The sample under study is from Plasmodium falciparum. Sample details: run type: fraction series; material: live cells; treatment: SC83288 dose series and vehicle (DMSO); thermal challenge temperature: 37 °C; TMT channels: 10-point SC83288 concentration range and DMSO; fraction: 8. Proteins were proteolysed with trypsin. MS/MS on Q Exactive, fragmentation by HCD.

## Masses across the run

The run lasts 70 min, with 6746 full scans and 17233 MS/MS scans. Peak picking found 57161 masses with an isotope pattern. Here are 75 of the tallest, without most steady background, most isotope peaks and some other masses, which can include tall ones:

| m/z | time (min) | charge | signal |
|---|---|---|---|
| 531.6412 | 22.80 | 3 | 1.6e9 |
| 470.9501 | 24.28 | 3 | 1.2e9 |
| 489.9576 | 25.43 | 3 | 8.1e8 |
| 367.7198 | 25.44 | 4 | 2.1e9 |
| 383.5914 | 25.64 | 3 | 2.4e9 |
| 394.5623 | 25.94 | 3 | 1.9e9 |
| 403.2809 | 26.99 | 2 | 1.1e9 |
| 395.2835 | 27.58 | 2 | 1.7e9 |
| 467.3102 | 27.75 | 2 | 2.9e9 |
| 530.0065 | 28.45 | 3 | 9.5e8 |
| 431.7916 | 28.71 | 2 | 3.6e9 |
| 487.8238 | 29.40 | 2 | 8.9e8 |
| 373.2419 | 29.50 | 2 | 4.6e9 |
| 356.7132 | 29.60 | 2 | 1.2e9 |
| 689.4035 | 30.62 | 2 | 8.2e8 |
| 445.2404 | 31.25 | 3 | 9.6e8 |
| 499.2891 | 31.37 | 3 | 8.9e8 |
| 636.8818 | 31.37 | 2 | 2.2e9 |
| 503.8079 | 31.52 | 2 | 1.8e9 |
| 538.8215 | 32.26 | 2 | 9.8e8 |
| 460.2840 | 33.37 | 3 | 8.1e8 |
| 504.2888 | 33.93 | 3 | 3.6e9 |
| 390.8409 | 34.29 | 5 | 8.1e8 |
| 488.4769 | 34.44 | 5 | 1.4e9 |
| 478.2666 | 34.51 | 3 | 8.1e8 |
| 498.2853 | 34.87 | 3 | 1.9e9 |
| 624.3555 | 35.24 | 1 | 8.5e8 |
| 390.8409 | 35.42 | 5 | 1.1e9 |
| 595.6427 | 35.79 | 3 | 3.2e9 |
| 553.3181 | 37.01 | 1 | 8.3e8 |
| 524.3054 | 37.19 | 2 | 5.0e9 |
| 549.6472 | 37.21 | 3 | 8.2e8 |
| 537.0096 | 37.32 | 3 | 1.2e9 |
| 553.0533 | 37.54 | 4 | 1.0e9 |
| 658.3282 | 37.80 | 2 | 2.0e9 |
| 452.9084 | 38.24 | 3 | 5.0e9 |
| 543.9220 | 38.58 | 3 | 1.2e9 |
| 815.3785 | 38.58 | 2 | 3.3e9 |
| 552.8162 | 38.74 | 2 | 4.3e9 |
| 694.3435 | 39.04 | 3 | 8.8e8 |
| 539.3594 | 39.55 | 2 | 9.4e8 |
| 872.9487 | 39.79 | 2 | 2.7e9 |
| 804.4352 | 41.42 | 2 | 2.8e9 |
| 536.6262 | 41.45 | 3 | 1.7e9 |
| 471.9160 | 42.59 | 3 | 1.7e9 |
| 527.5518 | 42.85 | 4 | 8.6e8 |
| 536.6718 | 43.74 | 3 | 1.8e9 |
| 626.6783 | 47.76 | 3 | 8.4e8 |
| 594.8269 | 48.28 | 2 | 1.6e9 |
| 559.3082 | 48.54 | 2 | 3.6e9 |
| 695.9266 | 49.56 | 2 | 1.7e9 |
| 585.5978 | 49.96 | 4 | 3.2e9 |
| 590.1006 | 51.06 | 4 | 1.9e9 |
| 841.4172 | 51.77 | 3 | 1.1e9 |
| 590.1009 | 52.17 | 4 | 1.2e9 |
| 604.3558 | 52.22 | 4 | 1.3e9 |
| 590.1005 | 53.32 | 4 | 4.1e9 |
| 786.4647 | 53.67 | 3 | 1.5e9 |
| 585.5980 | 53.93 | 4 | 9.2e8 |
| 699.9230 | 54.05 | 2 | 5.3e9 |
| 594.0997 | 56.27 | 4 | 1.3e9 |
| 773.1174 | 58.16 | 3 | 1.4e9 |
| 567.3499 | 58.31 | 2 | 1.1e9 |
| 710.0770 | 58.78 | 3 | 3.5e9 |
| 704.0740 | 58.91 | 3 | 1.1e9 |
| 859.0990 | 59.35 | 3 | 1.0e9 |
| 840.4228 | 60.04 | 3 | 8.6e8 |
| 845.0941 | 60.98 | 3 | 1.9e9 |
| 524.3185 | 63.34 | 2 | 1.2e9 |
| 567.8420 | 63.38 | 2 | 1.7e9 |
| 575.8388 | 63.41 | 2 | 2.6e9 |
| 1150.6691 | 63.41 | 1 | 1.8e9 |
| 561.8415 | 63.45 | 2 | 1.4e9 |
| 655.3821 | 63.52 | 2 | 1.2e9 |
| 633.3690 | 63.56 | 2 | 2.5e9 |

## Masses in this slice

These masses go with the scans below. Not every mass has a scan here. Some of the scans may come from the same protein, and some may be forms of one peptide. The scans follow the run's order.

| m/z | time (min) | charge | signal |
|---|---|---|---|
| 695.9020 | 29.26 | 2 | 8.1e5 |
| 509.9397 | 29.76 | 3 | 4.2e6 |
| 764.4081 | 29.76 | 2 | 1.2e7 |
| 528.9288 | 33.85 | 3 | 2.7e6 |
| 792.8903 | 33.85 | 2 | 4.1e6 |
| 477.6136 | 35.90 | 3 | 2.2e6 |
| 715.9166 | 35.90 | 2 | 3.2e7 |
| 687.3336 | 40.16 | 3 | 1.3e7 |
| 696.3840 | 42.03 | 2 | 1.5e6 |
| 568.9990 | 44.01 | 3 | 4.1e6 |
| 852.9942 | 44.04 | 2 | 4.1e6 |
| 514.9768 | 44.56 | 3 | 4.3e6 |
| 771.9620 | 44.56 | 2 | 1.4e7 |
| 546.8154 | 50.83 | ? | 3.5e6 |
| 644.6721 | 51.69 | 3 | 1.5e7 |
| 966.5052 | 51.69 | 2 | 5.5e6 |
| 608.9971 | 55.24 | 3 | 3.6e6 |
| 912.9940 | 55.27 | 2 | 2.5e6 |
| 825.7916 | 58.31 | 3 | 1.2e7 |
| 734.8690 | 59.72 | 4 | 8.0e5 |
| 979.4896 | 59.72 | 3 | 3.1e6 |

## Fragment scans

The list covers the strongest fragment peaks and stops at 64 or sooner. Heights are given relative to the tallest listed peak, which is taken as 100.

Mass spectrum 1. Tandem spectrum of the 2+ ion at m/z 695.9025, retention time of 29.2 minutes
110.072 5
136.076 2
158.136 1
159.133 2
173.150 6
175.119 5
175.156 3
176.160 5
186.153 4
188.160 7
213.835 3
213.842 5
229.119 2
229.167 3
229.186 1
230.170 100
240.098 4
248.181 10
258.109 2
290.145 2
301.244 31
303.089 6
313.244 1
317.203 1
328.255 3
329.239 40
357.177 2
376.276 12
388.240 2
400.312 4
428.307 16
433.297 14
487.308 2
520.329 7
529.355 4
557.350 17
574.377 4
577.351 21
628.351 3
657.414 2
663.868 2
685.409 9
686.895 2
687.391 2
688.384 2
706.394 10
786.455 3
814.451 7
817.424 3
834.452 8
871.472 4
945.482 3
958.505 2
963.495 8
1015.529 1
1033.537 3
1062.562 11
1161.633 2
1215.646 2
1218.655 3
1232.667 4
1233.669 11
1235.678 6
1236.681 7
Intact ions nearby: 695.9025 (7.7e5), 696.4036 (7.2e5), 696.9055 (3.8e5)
Assigned peaks: y1 +K(+229.16) 376.276 | y2 +G 433.297 | y3 +S 520.329 | y4 +G 577.351 | y5 +E 706.394 | y6 +Q 834.452 | y7 +E 963.495 | y8 +V 1062.562 | b1 +(+229.16)-V 329.239 | b2 +V 428.307 | b3 +E 557.350 | b4 +Q 685.409 | b5 +E 814.451 | b6 +G 871.472 | b7 +S 958.505 | b8 +G 1015.529 | y5-H2O 688.384 | y6-NH3 817.424 | y7-H2O 945.482 | a1 301.244 | a2 400.312 | a3 529.355 | a4 657.414 | a5 786.455 | parent-H2O++ 686.895 | parent-NH3++ 687.391 | internal VE 229.119 | internal EQ-H2O 240.098 | internal EQ 258.109 | internal VEQ 357.177 | cleaved tag 230.170
Call: (+229.16)-VVEQEGSGK(+229.16)
Probability: 0.99
From: Antigen 332, DBL-like protein (PF3D7_1149000, Q8IHN4)

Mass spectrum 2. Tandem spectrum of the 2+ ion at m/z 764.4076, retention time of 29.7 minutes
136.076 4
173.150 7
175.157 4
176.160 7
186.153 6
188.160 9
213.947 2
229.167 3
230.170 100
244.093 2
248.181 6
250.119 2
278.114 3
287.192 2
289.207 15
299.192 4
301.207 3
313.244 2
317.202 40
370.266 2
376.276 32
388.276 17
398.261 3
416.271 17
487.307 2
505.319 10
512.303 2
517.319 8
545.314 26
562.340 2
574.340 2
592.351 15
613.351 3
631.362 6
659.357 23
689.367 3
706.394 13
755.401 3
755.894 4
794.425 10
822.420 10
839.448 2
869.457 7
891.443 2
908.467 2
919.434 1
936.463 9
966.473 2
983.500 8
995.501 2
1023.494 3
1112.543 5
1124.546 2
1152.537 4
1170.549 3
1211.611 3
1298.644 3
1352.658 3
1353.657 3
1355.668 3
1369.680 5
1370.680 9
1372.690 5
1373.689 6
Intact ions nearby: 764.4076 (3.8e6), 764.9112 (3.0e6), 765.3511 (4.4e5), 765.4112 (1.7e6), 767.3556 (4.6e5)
Assigned peaks: y1 +K(+229.16) 376.276 | y2 +E 505.319 | y3 +S 592.351 | y4 +N 706.394 | y5 +Y 869.457 | y6 +N 983.500 | y7 +E 1112.543 | y8 +V 1211.611 | b1 +(+229.16)-S 317.202 | b2 +V 416.271 | b3 +E 545.314 | b4 +N 659.357 | b5 +Y 822.420 | b6 +N 936.463 | b7 +S 1023.494 | b8 +E 1152.537 | y2-H2O 487.307 | y3-H2O 574.340 | y4-NH3 689.367 | y6-NH3 966.473 | b2-H2O 398.261 | b6-NH3 919.434 | a1 289.207 | a2 388.276 | a3 517.319 | a4 631.362 | a5 794.425 | a6 908.467 | a7 995.501 | a8 1124.546 | parent-H2O++ 755.401 | parent-NH3++ 755.894 | internal EN 244.093 | internal NY-CO 250.119 | internal NY 278.114 | imm(Y) 136.076 | cleaved tag 230.170
Call: (+229.16)-SVENYNSEK(+229.16)
Probability: 0.99
From: Antigen 332, DBL-like protein (PF3D7_1149000, Q8IHN4)

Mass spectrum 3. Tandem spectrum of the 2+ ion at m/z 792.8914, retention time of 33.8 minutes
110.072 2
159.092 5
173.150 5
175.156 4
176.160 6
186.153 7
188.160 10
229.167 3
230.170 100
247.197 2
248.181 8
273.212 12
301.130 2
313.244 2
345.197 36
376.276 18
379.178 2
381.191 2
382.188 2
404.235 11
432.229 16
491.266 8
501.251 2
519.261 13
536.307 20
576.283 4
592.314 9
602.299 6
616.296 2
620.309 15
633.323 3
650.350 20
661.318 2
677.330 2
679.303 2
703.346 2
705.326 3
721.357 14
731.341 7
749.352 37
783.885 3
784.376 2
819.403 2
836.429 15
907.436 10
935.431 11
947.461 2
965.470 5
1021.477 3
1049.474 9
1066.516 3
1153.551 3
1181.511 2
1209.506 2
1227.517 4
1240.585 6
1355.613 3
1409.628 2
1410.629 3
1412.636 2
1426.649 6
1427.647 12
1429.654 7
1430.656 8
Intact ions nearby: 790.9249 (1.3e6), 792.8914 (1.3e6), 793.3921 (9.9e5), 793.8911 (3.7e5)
Assigned peaks: y1 +K(+229.16) 376.276 | y2 +C(+57.02) 536.307 | y3 +N 650.350 | y4 +W 836.429 | y5 +E 965.470 | y6 +T 1066.516 | y7 +S 1153.551 | y8 +S 1240.585 | b1 +(+229.16)-D 345.197 | b2 +S 432.229 | b3 +S 519.261 | b4 +T 620.309 | b5 +E 749.352 | b6 +W 935.431 | b7 +N 1049.474 | b8 +C(+57.02) 1209.506 | y3-NH3 633.323 | y4-NH3 819.403 | y5-H2O 947.461 | b3-H2O 501.251 | b4-H2O 602.299 | b5-H2O 731.341 | a2 404.235 | a3 491.266 | a4 592.314 | a5 721.357 | a6 907.436 | a7 1021.477 | a8 1181.511 | parent-H2O++ 783.885 | parent-NH3++ 784.376 | internal WN 301.130 | imm(W) 159.092 | cleaved tag 230.170
Call: (+229.16)-DSSTEWNC(+57.02)K(+229.16)
Probability: 0.99
From: Antigen 332, DBL-like protein (PF3D7_1149000, Q8IHN4)

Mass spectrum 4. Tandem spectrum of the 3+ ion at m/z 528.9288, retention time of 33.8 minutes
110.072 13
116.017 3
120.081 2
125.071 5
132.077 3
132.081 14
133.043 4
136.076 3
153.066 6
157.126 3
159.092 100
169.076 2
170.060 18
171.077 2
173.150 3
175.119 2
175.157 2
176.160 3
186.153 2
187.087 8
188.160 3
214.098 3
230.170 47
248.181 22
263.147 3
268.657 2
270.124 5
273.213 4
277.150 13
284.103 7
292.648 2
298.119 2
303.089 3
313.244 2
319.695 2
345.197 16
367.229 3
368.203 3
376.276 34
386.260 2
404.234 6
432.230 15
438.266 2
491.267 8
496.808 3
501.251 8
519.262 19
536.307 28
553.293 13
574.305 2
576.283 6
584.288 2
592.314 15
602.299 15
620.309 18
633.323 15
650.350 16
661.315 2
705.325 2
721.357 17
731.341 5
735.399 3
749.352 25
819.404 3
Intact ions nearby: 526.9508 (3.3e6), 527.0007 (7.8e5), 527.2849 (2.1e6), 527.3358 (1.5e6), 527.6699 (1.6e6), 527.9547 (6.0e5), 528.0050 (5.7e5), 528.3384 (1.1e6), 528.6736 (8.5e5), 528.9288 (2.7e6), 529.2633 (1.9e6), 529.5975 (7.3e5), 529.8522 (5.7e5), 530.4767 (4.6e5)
Same neutral mass as scan 3, in a different charge state and at about the same time. The peaks in common include that scan's b1, b2, b3, b4, b5, y1, y2 and y3.
Assigned peaks: y1 +K(+229.16) 376.276 | y2 +C(+57.02) 536.307 | y2++ 268.657 | y3 +N 650.350 | b1 +(+229.16)-D 345.197 | b2 +S 432.230 | b3 +S 519.262 | b4 +T 620.309 | b5 +E 749.352 | y3-NH3 633.323 | y4-NH3 819.404 | b3-H2O 501.251 | b4-H2O 602.299 | b5-H2O 731.341 | a2 404.234 | a3 491.267 | a4 592.314 | a5 721.357 | imm(C(cam)) 133.043 | imm(W) 159.092 | cleaved tag 230.170
Call: (+229.16)-DSSTEWNC(+57.02)K(+229.16)
Probability: 0.99
From: Antigen 332, DBL-like protein (PF3D7_1149000, Q8IHN4)

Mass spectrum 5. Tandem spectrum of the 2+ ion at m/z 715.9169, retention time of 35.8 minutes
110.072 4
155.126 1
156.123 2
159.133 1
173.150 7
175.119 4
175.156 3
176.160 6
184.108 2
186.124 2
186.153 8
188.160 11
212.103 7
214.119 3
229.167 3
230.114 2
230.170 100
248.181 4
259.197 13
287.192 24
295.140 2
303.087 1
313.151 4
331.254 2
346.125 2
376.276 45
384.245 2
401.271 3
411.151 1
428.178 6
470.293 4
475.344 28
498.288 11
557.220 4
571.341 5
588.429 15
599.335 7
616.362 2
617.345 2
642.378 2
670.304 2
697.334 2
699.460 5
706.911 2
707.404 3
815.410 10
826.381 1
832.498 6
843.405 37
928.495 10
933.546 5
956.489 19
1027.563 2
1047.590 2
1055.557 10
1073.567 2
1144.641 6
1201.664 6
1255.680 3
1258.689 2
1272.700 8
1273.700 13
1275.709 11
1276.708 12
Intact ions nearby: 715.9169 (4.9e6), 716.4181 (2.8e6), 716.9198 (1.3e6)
Assigned peaks: y1 +K(+229.16) 376.276 | y2 +V 475.344 | y3 +I 588.429 | y5 +DE 832.498 | y6 +T 933.546 | y7 +N 1047.590 | y8 +P 1144.641 | b1 +(+229.16)-G 287.192 | b2 +P 384.245 | b3 +N 498.288 | b4 +T 599.335 | b6 +DE 843.405 | b7 +I 956.489 | b8 +V 1055.557 | y4-H2O 699.460 | b5-NH3 697.334 | b6-NH3 826.381 | a1 259.197 | a3 470.293 | a4 571.341 | a6 815.410 | a7 928.495 | a8 1027.563 | parent-H2O++ 706.911 | parent-NH3++ 707.404 | internal PN-CO 184.108 | internal PN 212.103 | internal PNT-H2O 295.140 | internal PNT 313.151 | internal TDE 346.125 | internal PNTD 428.178 | internal PNTDE 557.220 | internal PNTDEI 670.304 | cleaved tag 230.170
Call: (+229.16)-GPNTDEIVK(+229.16)
Probability: 0.99
From: Antigen 332, DBL-like protein (PF3D7_1149000, Q8IHN4)

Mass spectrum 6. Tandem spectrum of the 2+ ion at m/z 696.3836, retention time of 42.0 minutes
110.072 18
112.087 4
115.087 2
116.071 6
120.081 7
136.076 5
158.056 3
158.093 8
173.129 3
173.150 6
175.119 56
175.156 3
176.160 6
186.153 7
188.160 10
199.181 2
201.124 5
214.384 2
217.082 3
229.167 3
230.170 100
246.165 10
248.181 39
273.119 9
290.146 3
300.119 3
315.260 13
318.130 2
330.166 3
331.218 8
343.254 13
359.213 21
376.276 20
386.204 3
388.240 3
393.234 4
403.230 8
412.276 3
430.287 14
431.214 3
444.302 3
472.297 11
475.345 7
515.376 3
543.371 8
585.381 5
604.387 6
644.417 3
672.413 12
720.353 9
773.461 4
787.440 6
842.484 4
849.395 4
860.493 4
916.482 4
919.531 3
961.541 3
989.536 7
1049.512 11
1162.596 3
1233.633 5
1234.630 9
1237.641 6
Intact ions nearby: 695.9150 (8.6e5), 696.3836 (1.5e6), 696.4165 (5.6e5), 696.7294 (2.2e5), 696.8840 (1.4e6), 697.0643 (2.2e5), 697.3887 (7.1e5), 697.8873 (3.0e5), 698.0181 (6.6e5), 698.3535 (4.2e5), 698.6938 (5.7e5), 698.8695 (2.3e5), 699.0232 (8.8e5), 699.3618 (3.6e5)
Assigned peaks: y1 +R 175.119 | y2 +D 290.146 | y3 +I 403.230 | y6 +TSE 720.353 | y7 +E 849.395 | y9 +SI 1049.512 | b1 +(+229.16)-I 343.254 | b2 +S 430.287 | b3 +I 543.371 | b4 +E 672.413 | b5 +T 773.461 | b6 +S 860.493 | b7 +E 989.536 | y1-NH3 158.093 | y2-NH3 273.119 | y3-NH3 386.204 | b2-H2O 412.276 | b6-H2O 842.484 | a1 315.260 | a3 515.376 | a4 644.417 | a7 961.541 | internal ETS-H2O 300.119 | internal ETS 318.130 | internal SIE 330.166 | internal SIET 431.214 | imm(R-NH3) 112.087 | cleaved tag 230.170
Call: (+229.16)-ISIETSEIDR
Probability: 0.99
From: Antigen 332, DBL-like protein (PF3D7_1149000, Q8IHN4)

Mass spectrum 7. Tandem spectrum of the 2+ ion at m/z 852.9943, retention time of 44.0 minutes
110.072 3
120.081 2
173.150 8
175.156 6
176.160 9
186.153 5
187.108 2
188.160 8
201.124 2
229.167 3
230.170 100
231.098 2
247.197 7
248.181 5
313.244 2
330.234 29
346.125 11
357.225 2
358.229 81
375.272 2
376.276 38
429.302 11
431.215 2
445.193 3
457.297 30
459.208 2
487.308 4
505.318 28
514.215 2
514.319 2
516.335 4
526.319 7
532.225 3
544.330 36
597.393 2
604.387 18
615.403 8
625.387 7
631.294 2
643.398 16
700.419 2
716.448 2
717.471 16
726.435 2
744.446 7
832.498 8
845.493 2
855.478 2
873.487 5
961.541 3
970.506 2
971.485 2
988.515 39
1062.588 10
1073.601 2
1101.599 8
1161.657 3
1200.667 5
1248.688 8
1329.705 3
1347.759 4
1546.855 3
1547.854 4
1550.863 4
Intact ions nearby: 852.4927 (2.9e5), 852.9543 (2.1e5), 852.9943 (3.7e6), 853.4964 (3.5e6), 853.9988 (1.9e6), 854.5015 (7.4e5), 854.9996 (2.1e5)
Assigned peaks: y1 +K(+229.16) 376.276 | y2 +E 505.318 | y3 +V 604.387 | y4 +I 717.471 | y5 +D 832.498 | y6 +E 961.541 | y7 +T 1062.588 | y8 +V 1161.657 | y9 +S 1248.688 | y10 +V 1347.759 | b1 +(+229.16)-Q 358.229 | b2 +V 457.297 | b3 +S 544.330 | b4 +V 643.398 | b5 +T 744.446 | b6 +E 873.487 | b7 +D 988.515 | b8 +I 1101.599 | b9 +V 1200.667 | b10 +E 1329.705 | y2-H2O 487.308 | b3-H2O 526.319 | b4-H2O 625.387 | b5-H2O 726.435 | b6-H2O 855.478 | b7-H2O 970.506 | b7-NH3 971.485 | a1 330.234 | a2 429.302 | a3 516.335 | a4 615.403 | a5 716.448 | a6 845.493 | a8 1073.601 | internal VS 187.108 | internal VT 201.124 | internal TE 231.098 | internal TED 346.125 | internal VTED 445.193 | internal TEDI 459.208 | cleaved tag 230.170
Call: (+229.16)-QVSVTEDIVEK(+229.16)
Probability: 0.99
From: Antigen 332, DBL-like protein (PF3D7_1149000, Q8IHN4)

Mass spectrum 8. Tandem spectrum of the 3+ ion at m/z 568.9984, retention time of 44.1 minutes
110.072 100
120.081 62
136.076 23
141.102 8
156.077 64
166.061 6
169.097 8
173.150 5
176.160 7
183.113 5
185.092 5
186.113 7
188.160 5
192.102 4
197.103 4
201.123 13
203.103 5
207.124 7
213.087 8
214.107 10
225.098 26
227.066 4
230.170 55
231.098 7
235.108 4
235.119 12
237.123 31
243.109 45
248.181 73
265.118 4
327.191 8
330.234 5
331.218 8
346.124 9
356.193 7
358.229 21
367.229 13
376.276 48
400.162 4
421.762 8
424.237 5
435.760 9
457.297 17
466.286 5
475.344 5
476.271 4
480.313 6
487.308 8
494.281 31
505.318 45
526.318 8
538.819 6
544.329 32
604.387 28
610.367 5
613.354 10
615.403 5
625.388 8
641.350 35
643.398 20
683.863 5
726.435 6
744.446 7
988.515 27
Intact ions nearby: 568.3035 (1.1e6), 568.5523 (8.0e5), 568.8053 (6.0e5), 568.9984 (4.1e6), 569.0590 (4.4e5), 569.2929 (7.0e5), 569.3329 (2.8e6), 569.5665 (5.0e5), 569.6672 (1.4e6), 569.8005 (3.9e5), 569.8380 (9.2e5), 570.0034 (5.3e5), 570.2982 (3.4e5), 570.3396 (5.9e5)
Same neutral mass as scan 7, at another charge and at about the same time. Recurring here: that scan's b2, b3, b4, b5, b7, y1, y2 and y3.
Assigned peaks: y1 +K(+229.16) 376.276 | y2 +E 505.318 | y3 +V 604.387 | b1 +(+229.16)-Q 358.229 | b2 +V 457.297 | b3 +S 544.329 | b4 +V 643.398 | b5 +T 744.446 | b7 +ED 988.515 | y2-H2O 487.308 | b3-H2O 526.318 | b4-H2O 625.388 | b5-H2O 726.435 | a1 330.234 | a4 615.403 | internal TED 346.124 | cleaved tag 230.170
Call: (+229.16)-QVSVTEDIVEK(+229.16)
Probability: 0.99
From: Antigen 332, DBL-like protein (PF3D7_1149000, Q8IHN4)

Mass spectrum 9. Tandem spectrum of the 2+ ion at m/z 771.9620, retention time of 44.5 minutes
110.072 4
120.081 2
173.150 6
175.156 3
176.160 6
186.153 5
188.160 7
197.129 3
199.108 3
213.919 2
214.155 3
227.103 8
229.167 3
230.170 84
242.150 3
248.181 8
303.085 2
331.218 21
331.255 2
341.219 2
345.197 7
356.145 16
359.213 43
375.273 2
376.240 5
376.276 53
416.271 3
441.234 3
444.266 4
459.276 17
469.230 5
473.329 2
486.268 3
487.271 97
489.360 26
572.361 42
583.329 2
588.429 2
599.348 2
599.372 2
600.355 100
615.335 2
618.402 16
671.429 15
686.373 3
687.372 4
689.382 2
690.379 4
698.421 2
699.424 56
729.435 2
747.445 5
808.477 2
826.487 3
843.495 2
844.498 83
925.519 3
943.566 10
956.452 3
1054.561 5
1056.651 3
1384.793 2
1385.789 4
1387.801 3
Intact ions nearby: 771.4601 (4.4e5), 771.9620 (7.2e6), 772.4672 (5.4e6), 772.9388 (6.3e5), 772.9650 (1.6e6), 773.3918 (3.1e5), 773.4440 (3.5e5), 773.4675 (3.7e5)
Assigned peaks: y1 +K(+229.16) 376.276 | y2 +I 489.360 | y3 +E 618.402 | y4 +E 747.445 | y5 +P 844.498 | y6 +V 943.566 | y7 +L 1056.651 | b1 +(+229.16)-E 359.213 | b2 +Q 487.271 | b3 +L 600.355 | b4 +V 699.424 | b6 +PE 925.519 | b7 +E 1054.561 | y4-H2O 729.435 | y5-H2O 826.487 | b3-NH3 583.329 | a1 331.218 | a2 459.276 | a3 572.361 | a4 671.429 | internal VP 197.129 | internal PE-CO 199.108 | internal QL-CO 214.155 | internal PE 227.103 | internal QL 242.150 | internal QLV 341.219 | internal PEE 356.145 | internal PEEI 469.230 | cleaved tag 230.170
Call: (+229.16)-EQLVPEEIK(+229.16)
Probability: 0.99
From: Antigen 332, DBL-like protein (PF3D7_1149000, Q8IHN4)

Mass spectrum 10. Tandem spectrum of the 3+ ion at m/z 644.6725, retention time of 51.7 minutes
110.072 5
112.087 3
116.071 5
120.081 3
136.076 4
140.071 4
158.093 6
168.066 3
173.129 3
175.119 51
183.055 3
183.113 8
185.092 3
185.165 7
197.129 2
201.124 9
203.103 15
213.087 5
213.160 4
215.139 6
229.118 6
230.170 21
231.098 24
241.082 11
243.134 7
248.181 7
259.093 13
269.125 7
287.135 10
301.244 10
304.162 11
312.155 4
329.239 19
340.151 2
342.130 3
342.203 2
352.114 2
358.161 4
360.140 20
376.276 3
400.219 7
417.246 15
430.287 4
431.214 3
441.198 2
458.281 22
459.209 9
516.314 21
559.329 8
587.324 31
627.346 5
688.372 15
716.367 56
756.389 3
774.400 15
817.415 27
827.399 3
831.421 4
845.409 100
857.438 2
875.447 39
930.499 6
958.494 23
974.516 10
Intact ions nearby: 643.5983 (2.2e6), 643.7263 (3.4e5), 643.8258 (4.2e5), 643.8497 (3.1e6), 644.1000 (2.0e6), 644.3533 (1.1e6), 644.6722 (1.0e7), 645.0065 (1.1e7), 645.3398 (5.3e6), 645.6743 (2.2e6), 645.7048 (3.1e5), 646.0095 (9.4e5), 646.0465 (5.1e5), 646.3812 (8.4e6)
Assigned peaks: y1 +R 175.119 | y2 +E 304.162 | y3 +I 417.246 | y4 +V 516.314 | y6 +EE 774.400 | y7 +T 875.447 | y8 +V 974.516 | b1 +(+229.16)-V 329.239 | b2 +E 458.281 | b3 +E 587.324 | b4 +E 716.367 | b5 +E 845.409 | b6 +L 958.494 | y1-NH3 158.093 | y2-NH3 287.135 | y3-NH3 400.219 | y5-H2O 627.346 | y6-H2O 756.389 | y7-H2O 857.438 | b5-H2O 827.399 | a1 301.244 | a2 430.287 | a3 559.329 | a4 688.372 | a5 817.415 | a6 930.499 | internal VT-CO 173.129 | internal VT-H2O 183.113 | internal LV-CO 185.165 | internal VT 201.124 | internal TE-CO 203.103 | internal TE-H2O 213.087 | internal LV 213.160 | internal EL-CO 215.139 | internal EV 229.118 | internal TE 231.098 | internal EE-H2O 241.082 | internal EL 243.134 | internal EE 259.093 | internal EEV-H2O 340.151 | internal TEE-H2O 342.130 | internal ELV 342.203 | internal EEV 358.161 | internal TEE 360.140 | internal VTEE 459.209 | imm(R-NH3) 112.087 | cleaved tag 230.170
Call: (+229.16)-VEEEELVTEEVIER
Probability: 0.99
From: Antigen 332, DBL-like protein (PF3D7_1149000, Q8IHN4)

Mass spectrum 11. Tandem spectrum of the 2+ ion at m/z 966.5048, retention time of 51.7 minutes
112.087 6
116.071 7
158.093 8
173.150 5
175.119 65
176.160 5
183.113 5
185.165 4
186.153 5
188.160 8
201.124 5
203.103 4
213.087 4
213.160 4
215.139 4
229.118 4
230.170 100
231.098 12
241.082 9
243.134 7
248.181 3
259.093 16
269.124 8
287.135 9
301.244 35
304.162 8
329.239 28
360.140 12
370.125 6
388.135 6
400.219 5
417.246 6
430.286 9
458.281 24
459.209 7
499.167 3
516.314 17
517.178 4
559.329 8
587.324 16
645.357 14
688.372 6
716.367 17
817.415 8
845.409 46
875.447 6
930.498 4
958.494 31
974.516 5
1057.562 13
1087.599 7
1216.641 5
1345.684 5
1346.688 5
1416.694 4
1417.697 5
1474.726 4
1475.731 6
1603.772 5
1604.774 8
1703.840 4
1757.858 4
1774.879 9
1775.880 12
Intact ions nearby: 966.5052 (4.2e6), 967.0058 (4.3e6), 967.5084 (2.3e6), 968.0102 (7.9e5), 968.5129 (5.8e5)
The same neutral mass as scan 10, in a different charge state and at about the same time. The peaks in common include scan 10's b5, b6, y1, y2, y3, y4, y7 and y8.
Assigned peaks: y1 +R 175.119 | y2 +E 304.162 | y3 +I 417.246 | y4 +V 516.314 | y5 +E 645.357 | y7 +TE 875.447 | y8 +V 974.516 | y9 +L 1087.599 | y10 +E 1216.641 | y11 +E 1345.684 | y12 +E 1474.726 | y13 +E 1603.772 | b1 +(+229.16)-V 329.239 | b2 +E 458.281 | b3 +E 587.324 | b4 +E 716.367 | b5 +E 845.409 | b6 +L 958.494 | b7 +V 1057.562 | b10 +TEE 1416.694 | y1-NH3 158.093 | y2-NH3 287.135 | y3-NH3 400.219 | a1 301.244 | a2 430.286 | a3 559.329 | a4 688.372 | a5 817.415 | a6 930.498 | internal VT-H2O 183.113 | internal LV-CO 185.165 | internal VT 201.124 | internal TE-CO 203.103 | internal TE-H2O 213.087 | internal LV 213.160 | internal EL-CO 215.139 | internal EV 229.118 | internal TE 231.098 | internal EE-H2O 241.082 | internal EL 243.134 | internal EE 259.093 | internal TEE 360.140 | internal EEE-H2O 370.125 | internal EEE 388.135 | internal VTEE 459.209 | internal EEEE 517.178 | imm(R-NH3) 112.087 | cleaved tag 230.170 | y11 isotope 1346.688 | b10 isotope 1417.697 | y12 isotope 1475.731 | y13 isotope 1604.774
Call: (+229.16)-VEEEELVTEEVIER
Probability: 0.99
From: Antigen 332, DBL-like protein (PF3D7_1149000, Q8IHN4)

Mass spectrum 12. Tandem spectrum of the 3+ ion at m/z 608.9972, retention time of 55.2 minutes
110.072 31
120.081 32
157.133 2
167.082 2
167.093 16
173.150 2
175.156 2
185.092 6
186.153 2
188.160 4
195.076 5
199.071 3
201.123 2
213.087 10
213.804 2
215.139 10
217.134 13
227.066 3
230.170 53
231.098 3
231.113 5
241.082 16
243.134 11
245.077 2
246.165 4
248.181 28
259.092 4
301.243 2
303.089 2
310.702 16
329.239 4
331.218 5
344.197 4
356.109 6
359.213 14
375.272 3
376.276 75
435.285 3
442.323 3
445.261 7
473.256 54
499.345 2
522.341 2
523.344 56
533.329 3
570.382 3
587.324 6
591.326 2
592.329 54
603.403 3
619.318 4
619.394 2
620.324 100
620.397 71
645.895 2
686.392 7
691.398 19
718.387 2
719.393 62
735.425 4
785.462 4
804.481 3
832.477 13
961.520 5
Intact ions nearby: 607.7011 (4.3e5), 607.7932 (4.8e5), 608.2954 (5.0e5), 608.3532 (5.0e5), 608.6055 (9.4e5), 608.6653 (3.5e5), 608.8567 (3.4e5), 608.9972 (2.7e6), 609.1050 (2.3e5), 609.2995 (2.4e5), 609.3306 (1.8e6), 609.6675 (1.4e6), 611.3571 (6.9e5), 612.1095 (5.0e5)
Assigned peaks: y1 +K(+229.16) 376.276 | y2 +F 523.344 | y3 +P 620.397 | y3++ 310.702 | y4 +D 735.425 | b1 +(+229.16)-E 359.213 | b2 +N 473.256 | b3 +F 620.324 | b4 +V 719.393 | b5 +I 832.477 | b6 +E 961.520 | a1 331.218 | a2 445.261 | a3 592.329 | a4 691.398 | a5 804.481 | internal DP-CO 185.092 | internal DP 213.087 | internal IE-CO 215.139 | internal ED-H2O 227.066 | internal EE-CO 231.098 | internal EE-H2O 241.082 | internal IE 243.134 | internal ED 245.077 | internal EE 259.092 | imm(F) 120.081 | cleaved tag 230.170
Call: (+229.16)-ENFVIEEDPFK(+229.16)
Probability: 0.99
From: Antigen 332, DBL-like protein (PF3D7_1149000, Q8IHN4)

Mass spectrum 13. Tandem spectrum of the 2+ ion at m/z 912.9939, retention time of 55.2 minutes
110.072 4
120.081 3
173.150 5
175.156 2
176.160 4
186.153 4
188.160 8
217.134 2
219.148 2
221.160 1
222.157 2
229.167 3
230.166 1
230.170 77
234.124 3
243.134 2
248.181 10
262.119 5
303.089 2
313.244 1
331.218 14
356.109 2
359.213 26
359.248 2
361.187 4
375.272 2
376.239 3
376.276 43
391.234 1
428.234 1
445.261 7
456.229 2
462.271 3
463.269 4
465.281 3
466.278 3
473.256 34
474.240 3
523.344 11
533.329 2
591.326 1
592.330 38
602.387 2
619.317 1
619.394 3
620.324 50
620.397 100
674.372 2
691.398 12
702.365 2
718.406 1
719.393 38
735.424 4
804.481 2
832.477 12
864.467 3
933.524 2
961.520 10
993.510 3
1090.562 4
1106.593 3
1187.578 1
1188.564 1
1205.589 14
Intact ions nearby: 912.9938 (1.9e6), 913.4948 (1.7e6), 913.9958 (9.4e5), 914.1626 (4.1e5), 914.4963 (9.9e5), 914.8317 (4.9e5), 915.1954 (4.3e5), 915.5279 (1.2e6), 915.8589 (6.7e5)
Same neutral mass as scan 12, in a different charge state and at about the same time. Recurring here: scan 12's b3, b4, b5, b6, y1, y2, y3 and y4.
Assigned peaks: y1 +K(+229.16) 376.276 | y2 +F 523.344 | y3 +P 620.397 | y4 +D 735.424 | y5 +E 864.467 | y6 +E 993.510 | y7 +I 1106.593 | b1 +(+229.16)-E 359.213 | b2 +N 473.256 | b3 +F 620.324 | b4 +V 719.393 | b5 +I 832.477 | b6 +E 961.520 | b7 +E 1090.562 | b8 +D 1205.589 | y1-NH3 359.248 | y3-H2O 602.387 | b2-NH3 456.229 | b4-NH3 702.365 | b8-H2O 1187.578 | b8-NH3 1188.564 | a1 331.218 | a2 445.261 | a3 592.330 | a4 691.398 | a5 804.481 | a6 933.524 | internal NF-CO 234.124 | internal IE 243.134 | internal NF 262.119 | internal NFV 361.187 | imm(F) 120.081 | cleaved tag 230.170
Call: (+229.16)-ENFVIEEDPFK(+229.16)
Probability: 0.99
From: Antigen 332, DBL-like protein (PF3D7_1149000, Q8IHN4)

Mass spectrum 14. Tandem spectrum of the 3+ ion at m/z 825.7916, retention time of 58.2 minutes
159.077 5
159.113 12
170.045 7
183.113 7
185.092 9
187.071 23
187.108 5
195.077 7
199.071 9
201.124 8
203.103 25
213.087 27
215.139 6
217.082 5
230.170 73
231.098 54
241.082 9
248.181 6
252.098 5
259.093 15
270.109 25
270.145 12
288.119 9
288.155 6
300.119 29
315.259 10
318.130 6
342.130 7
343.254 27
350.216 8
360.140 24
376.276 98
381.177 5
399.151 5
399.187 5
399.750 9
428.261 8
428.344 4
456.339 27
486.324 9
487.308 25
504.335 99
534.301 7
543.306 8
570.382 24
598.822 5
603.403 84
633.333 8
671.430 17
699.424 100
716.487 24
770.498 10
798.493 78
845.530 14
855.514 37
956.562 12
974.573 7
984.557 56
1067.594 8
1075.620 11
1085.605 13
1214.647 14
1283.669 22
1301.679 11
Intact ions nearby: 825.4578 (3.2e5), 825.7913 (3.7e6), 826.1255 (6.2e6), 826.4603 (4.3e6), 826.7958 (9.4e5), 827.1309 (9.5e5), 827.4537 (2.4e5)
Assigned peaks: y1 +K(+229.16) 376.276 | y2 +Q 504.335 | y3 +V 603.403 | y4 +I 716.487 | y5 +E 845.530 | y6 +E 974.573 | y7 +T 1075.620 | b1 +(+229.16)-L 343.254 | b2 +I 456.339 | b3 +N 570.382 | b4 +E 699.424 | b5 +V 798.493 | b6 +G 855.514 | b7 +E 984.557 | b8 +T 1085.605 | b9 +E 1214.647 | b10 +S 1301.679 | y2-H2O 486.324 | y2-NH3 487.308 | y6-H2O 956.562 | b8-H2O 1067.594 | b10-H2O 1283.669 | a1 315.259 | a2 428.344 | a4 671.430 | a5 770.498 | internal GE-CO 159.077 | internal SV-CO 159.113 | internal VT-H2O 183.113 | internal GE 187.071 | internal SV 187.108 | internal ES-H2O 199.071 | internal VT 201.124 | internal ET-CO 203.103 | internal ET-H2O 213.087 | internal ES 217.082 | internal ET 231.098 | internal EE-H2O 241.082 | internal EE 259.093 | internal GET-H2O 270.109 | internal SVT-H2O 270.145 | internal GET 288.119 | internal SVT 288.155 | internal TES-H2O 300.119 | internal TES 318.130 | internal ETE-H2O 342.130 | internal ETE 360.140 | cleaved tag 230.170
Call: (+229.16)-LINEVGETESVTEEIVQK(+229.16)
Probability: 0.99
From: Antigen 332, DBL-like protein (PF3D7_1149000, Q8IHN4)

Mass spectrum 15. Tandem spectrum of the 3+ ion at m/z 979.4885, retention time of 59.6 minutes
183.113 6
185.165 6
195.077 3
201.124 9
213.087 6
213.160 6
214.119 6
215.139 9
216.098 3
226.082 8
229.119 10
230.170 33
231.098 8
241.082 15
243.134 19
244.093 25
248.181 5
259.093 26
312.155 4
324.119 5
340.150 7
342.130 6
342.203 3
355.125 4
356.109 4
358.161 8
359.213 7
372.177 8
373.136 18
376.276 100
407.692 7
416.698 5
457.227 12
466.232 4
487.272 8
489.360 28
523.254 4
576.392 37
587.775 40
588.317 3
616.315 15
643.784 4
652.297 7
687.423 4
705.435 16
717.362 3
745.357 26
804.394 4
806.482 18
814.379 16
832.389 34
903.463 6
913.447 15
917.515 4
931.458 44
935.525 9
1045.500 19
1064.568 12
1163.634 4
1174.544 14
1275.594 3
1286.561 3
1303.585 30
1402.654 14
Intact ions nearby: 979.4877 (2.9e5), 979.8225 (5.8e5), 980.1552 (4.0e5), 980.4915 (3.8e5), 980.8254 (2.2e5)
Assigned peaks: y1 +K(+229.16) 376.276 | y2 +I 489.360 | y3 +S 576.392 | y4 +E 705.435 | y5 +T 806.482 | y6 +E 935.525 | y7 +E 1064.568 | y8 +V 1163.634 | b1 +(+229.16)-E 359.213 | b2 +Q 487.272 | b3 +E 616.315 | b4 +E 745.357 | b5 +S 832.389 | b6 +V 931.458 | b7 +N 1045.500 | b8 +E 1174.544 | b9 +E 1303.585 | b10 +V 1402.654 | y4-H2O 687.423 | y6-H2O 917.515 | b5-H2O 814.379 | b6-H2O 913.447 | b9-NH3 1286.561 | a3 588.317 | a4 717.362 | a5 804.394 | a6 903.463 | a9 1275.594 | internal SI-H2O 183.113 | internal VL-CO 185.165 | internal SI 201.124 | internal ET-H2O 213.087 | internal VL 213.160 | internal VN 214.119 | internal LE-CO 215.139 | internal NE-CO 216.098 | internal NE-H2O 226.082 | internal EV 229.119 | internal ET 231.098 | internal EE-H2O 241.082 | internal LE 243.134 | internal NE 244.093 | internal EE 259.093 | internal EEV-H2O 340.150 | internal EVL 342.203 | internal NEE-H2O 355.125 | internal EEV 358.161 | internal LEE 372.177 | internal NEE 373.136 | cleaved tag 230.170
Call: (+229.16)-EQEESVNEEVLEEVEETESIK(+229.16)
Probability: 0.99
From: Antigen 332, DBL-like protein (PF3D7_1149000, Q8IHN4)

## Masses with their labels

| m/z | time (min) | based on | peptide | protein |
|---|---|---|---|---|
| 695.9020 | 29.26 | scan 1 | (+229.16)-VVEQEGSGK(+229.16) | Antigen 332, DBL-like protein (Q8IHN4) |
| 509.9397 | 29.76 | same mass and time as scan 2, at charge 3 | (+229.16)-SVENYNSEK(+229.16) | Antigen 332, DBL-like protein (Q8IHN4) |
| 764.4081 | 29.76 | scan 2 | (+229.16)-SVENYNSEK(+229.16) | Antigen 332, DBL-like protein (Q8IHN4) |
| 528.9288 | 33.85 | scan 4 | (+229.16)-DSSTEWNC(+57.02)K(+229.16) | Antigen 332, DBL-like protein (Q8IHN4) |
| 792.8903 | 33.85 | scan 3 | (+229.16)-DSSTEWNC(+57.02)K(+229.16) | Antigen 332, DBL-like protein (Q8IHN4) |
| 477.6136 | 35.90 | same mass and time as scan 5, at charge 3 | (+229.16)-GPNTDEIVK(+229.16) | Antigen 332, DBL-like protein (Q8IHN4) |
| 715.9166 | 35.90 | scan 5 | (+229.16)-GPNTDEIVK(+229.16) | Antigen 332, DBL-like protein (Q8IHN4) |
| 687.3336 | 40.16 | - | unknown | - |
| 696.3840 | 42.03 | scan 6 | (+229.16)-ISIETSEIDR | Antigen 332, DBL-like protein (Q8IHN4) |
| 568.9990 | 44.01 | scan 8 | (+229.16)-QVSVTEDIVEK(+229.16) | Antigen 332, DBL-like protein (Q8IHN4) |
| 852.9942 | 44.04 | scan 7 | (+229.16)-QVSVTEDIVEK(+229.16) | Antigen 332, DBL-like protein (Q8IHN4) |
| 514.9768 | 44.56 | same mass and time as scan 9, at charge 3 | (+229.16)-EQLVPEEIK(+229.16) | Antigen 332, DBL-like protein (Q8IHN4) |
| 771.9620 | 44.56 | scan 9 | (+229.16)-EQLVPEEIK(+229.16) | Antigen 332, DBL-like protein (Q8IHN4) |
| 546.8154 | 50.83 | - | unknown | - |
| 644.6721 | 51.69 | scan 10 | (+229.16)-VEEEELVTEEVIER | Antigen 332, DBL-like protein (Q8IHN4) |
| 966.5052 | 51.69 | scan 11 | (+229.16)-VEEEELVTEEVIER | Antigen 332, DBL-like protein (Q8IHN4) |
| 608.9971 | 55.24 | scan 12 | (+229.16)-ENFVIEEDPFK(+229.16) | Antigen 332, DBL-like protein (Q8IHN4) |
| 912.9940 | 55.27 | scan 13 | (+229.16)-ENFVIEEDPFK(+229.16) | Antigen 332, DBL-like protein (Q8IHN4) |
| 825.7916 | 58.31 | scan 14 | (+229.16)-LINEVGETESVTEEIVQK(+229.16) | Antigen 332, DBL-like protein (Q8IHN4) |
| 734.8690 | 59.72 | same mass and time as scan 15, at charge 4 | (+229.16)-EQEESVNEEVLEEVEETESIK(+229.16) | Antigen 332, DBL-like protein (Q8IHN4) |
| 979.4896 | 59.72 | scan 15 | (+229.16)-EQEESVNEEVLEEVEETESIK(+229.16) | Antigen 332, DBL-like protein (Q8IHN4) |

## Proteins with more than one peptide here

- Scans 1, 2, 3, 4, 5, 6, 7, 8, 9, 10, 11, 12, 13, 14 and 15: 11 peptides of Antigen 332, DBL-like protein (PF3D7_1149000, Q8IHN4). These scans cover residues 8-16, 436-445, 502-510, 1019-1029, 1363-1376, 2167-2184, 2280-2288, 4183-4191, 4354-4374, 4496-4506 and 4760-4768 of its 6093 residues.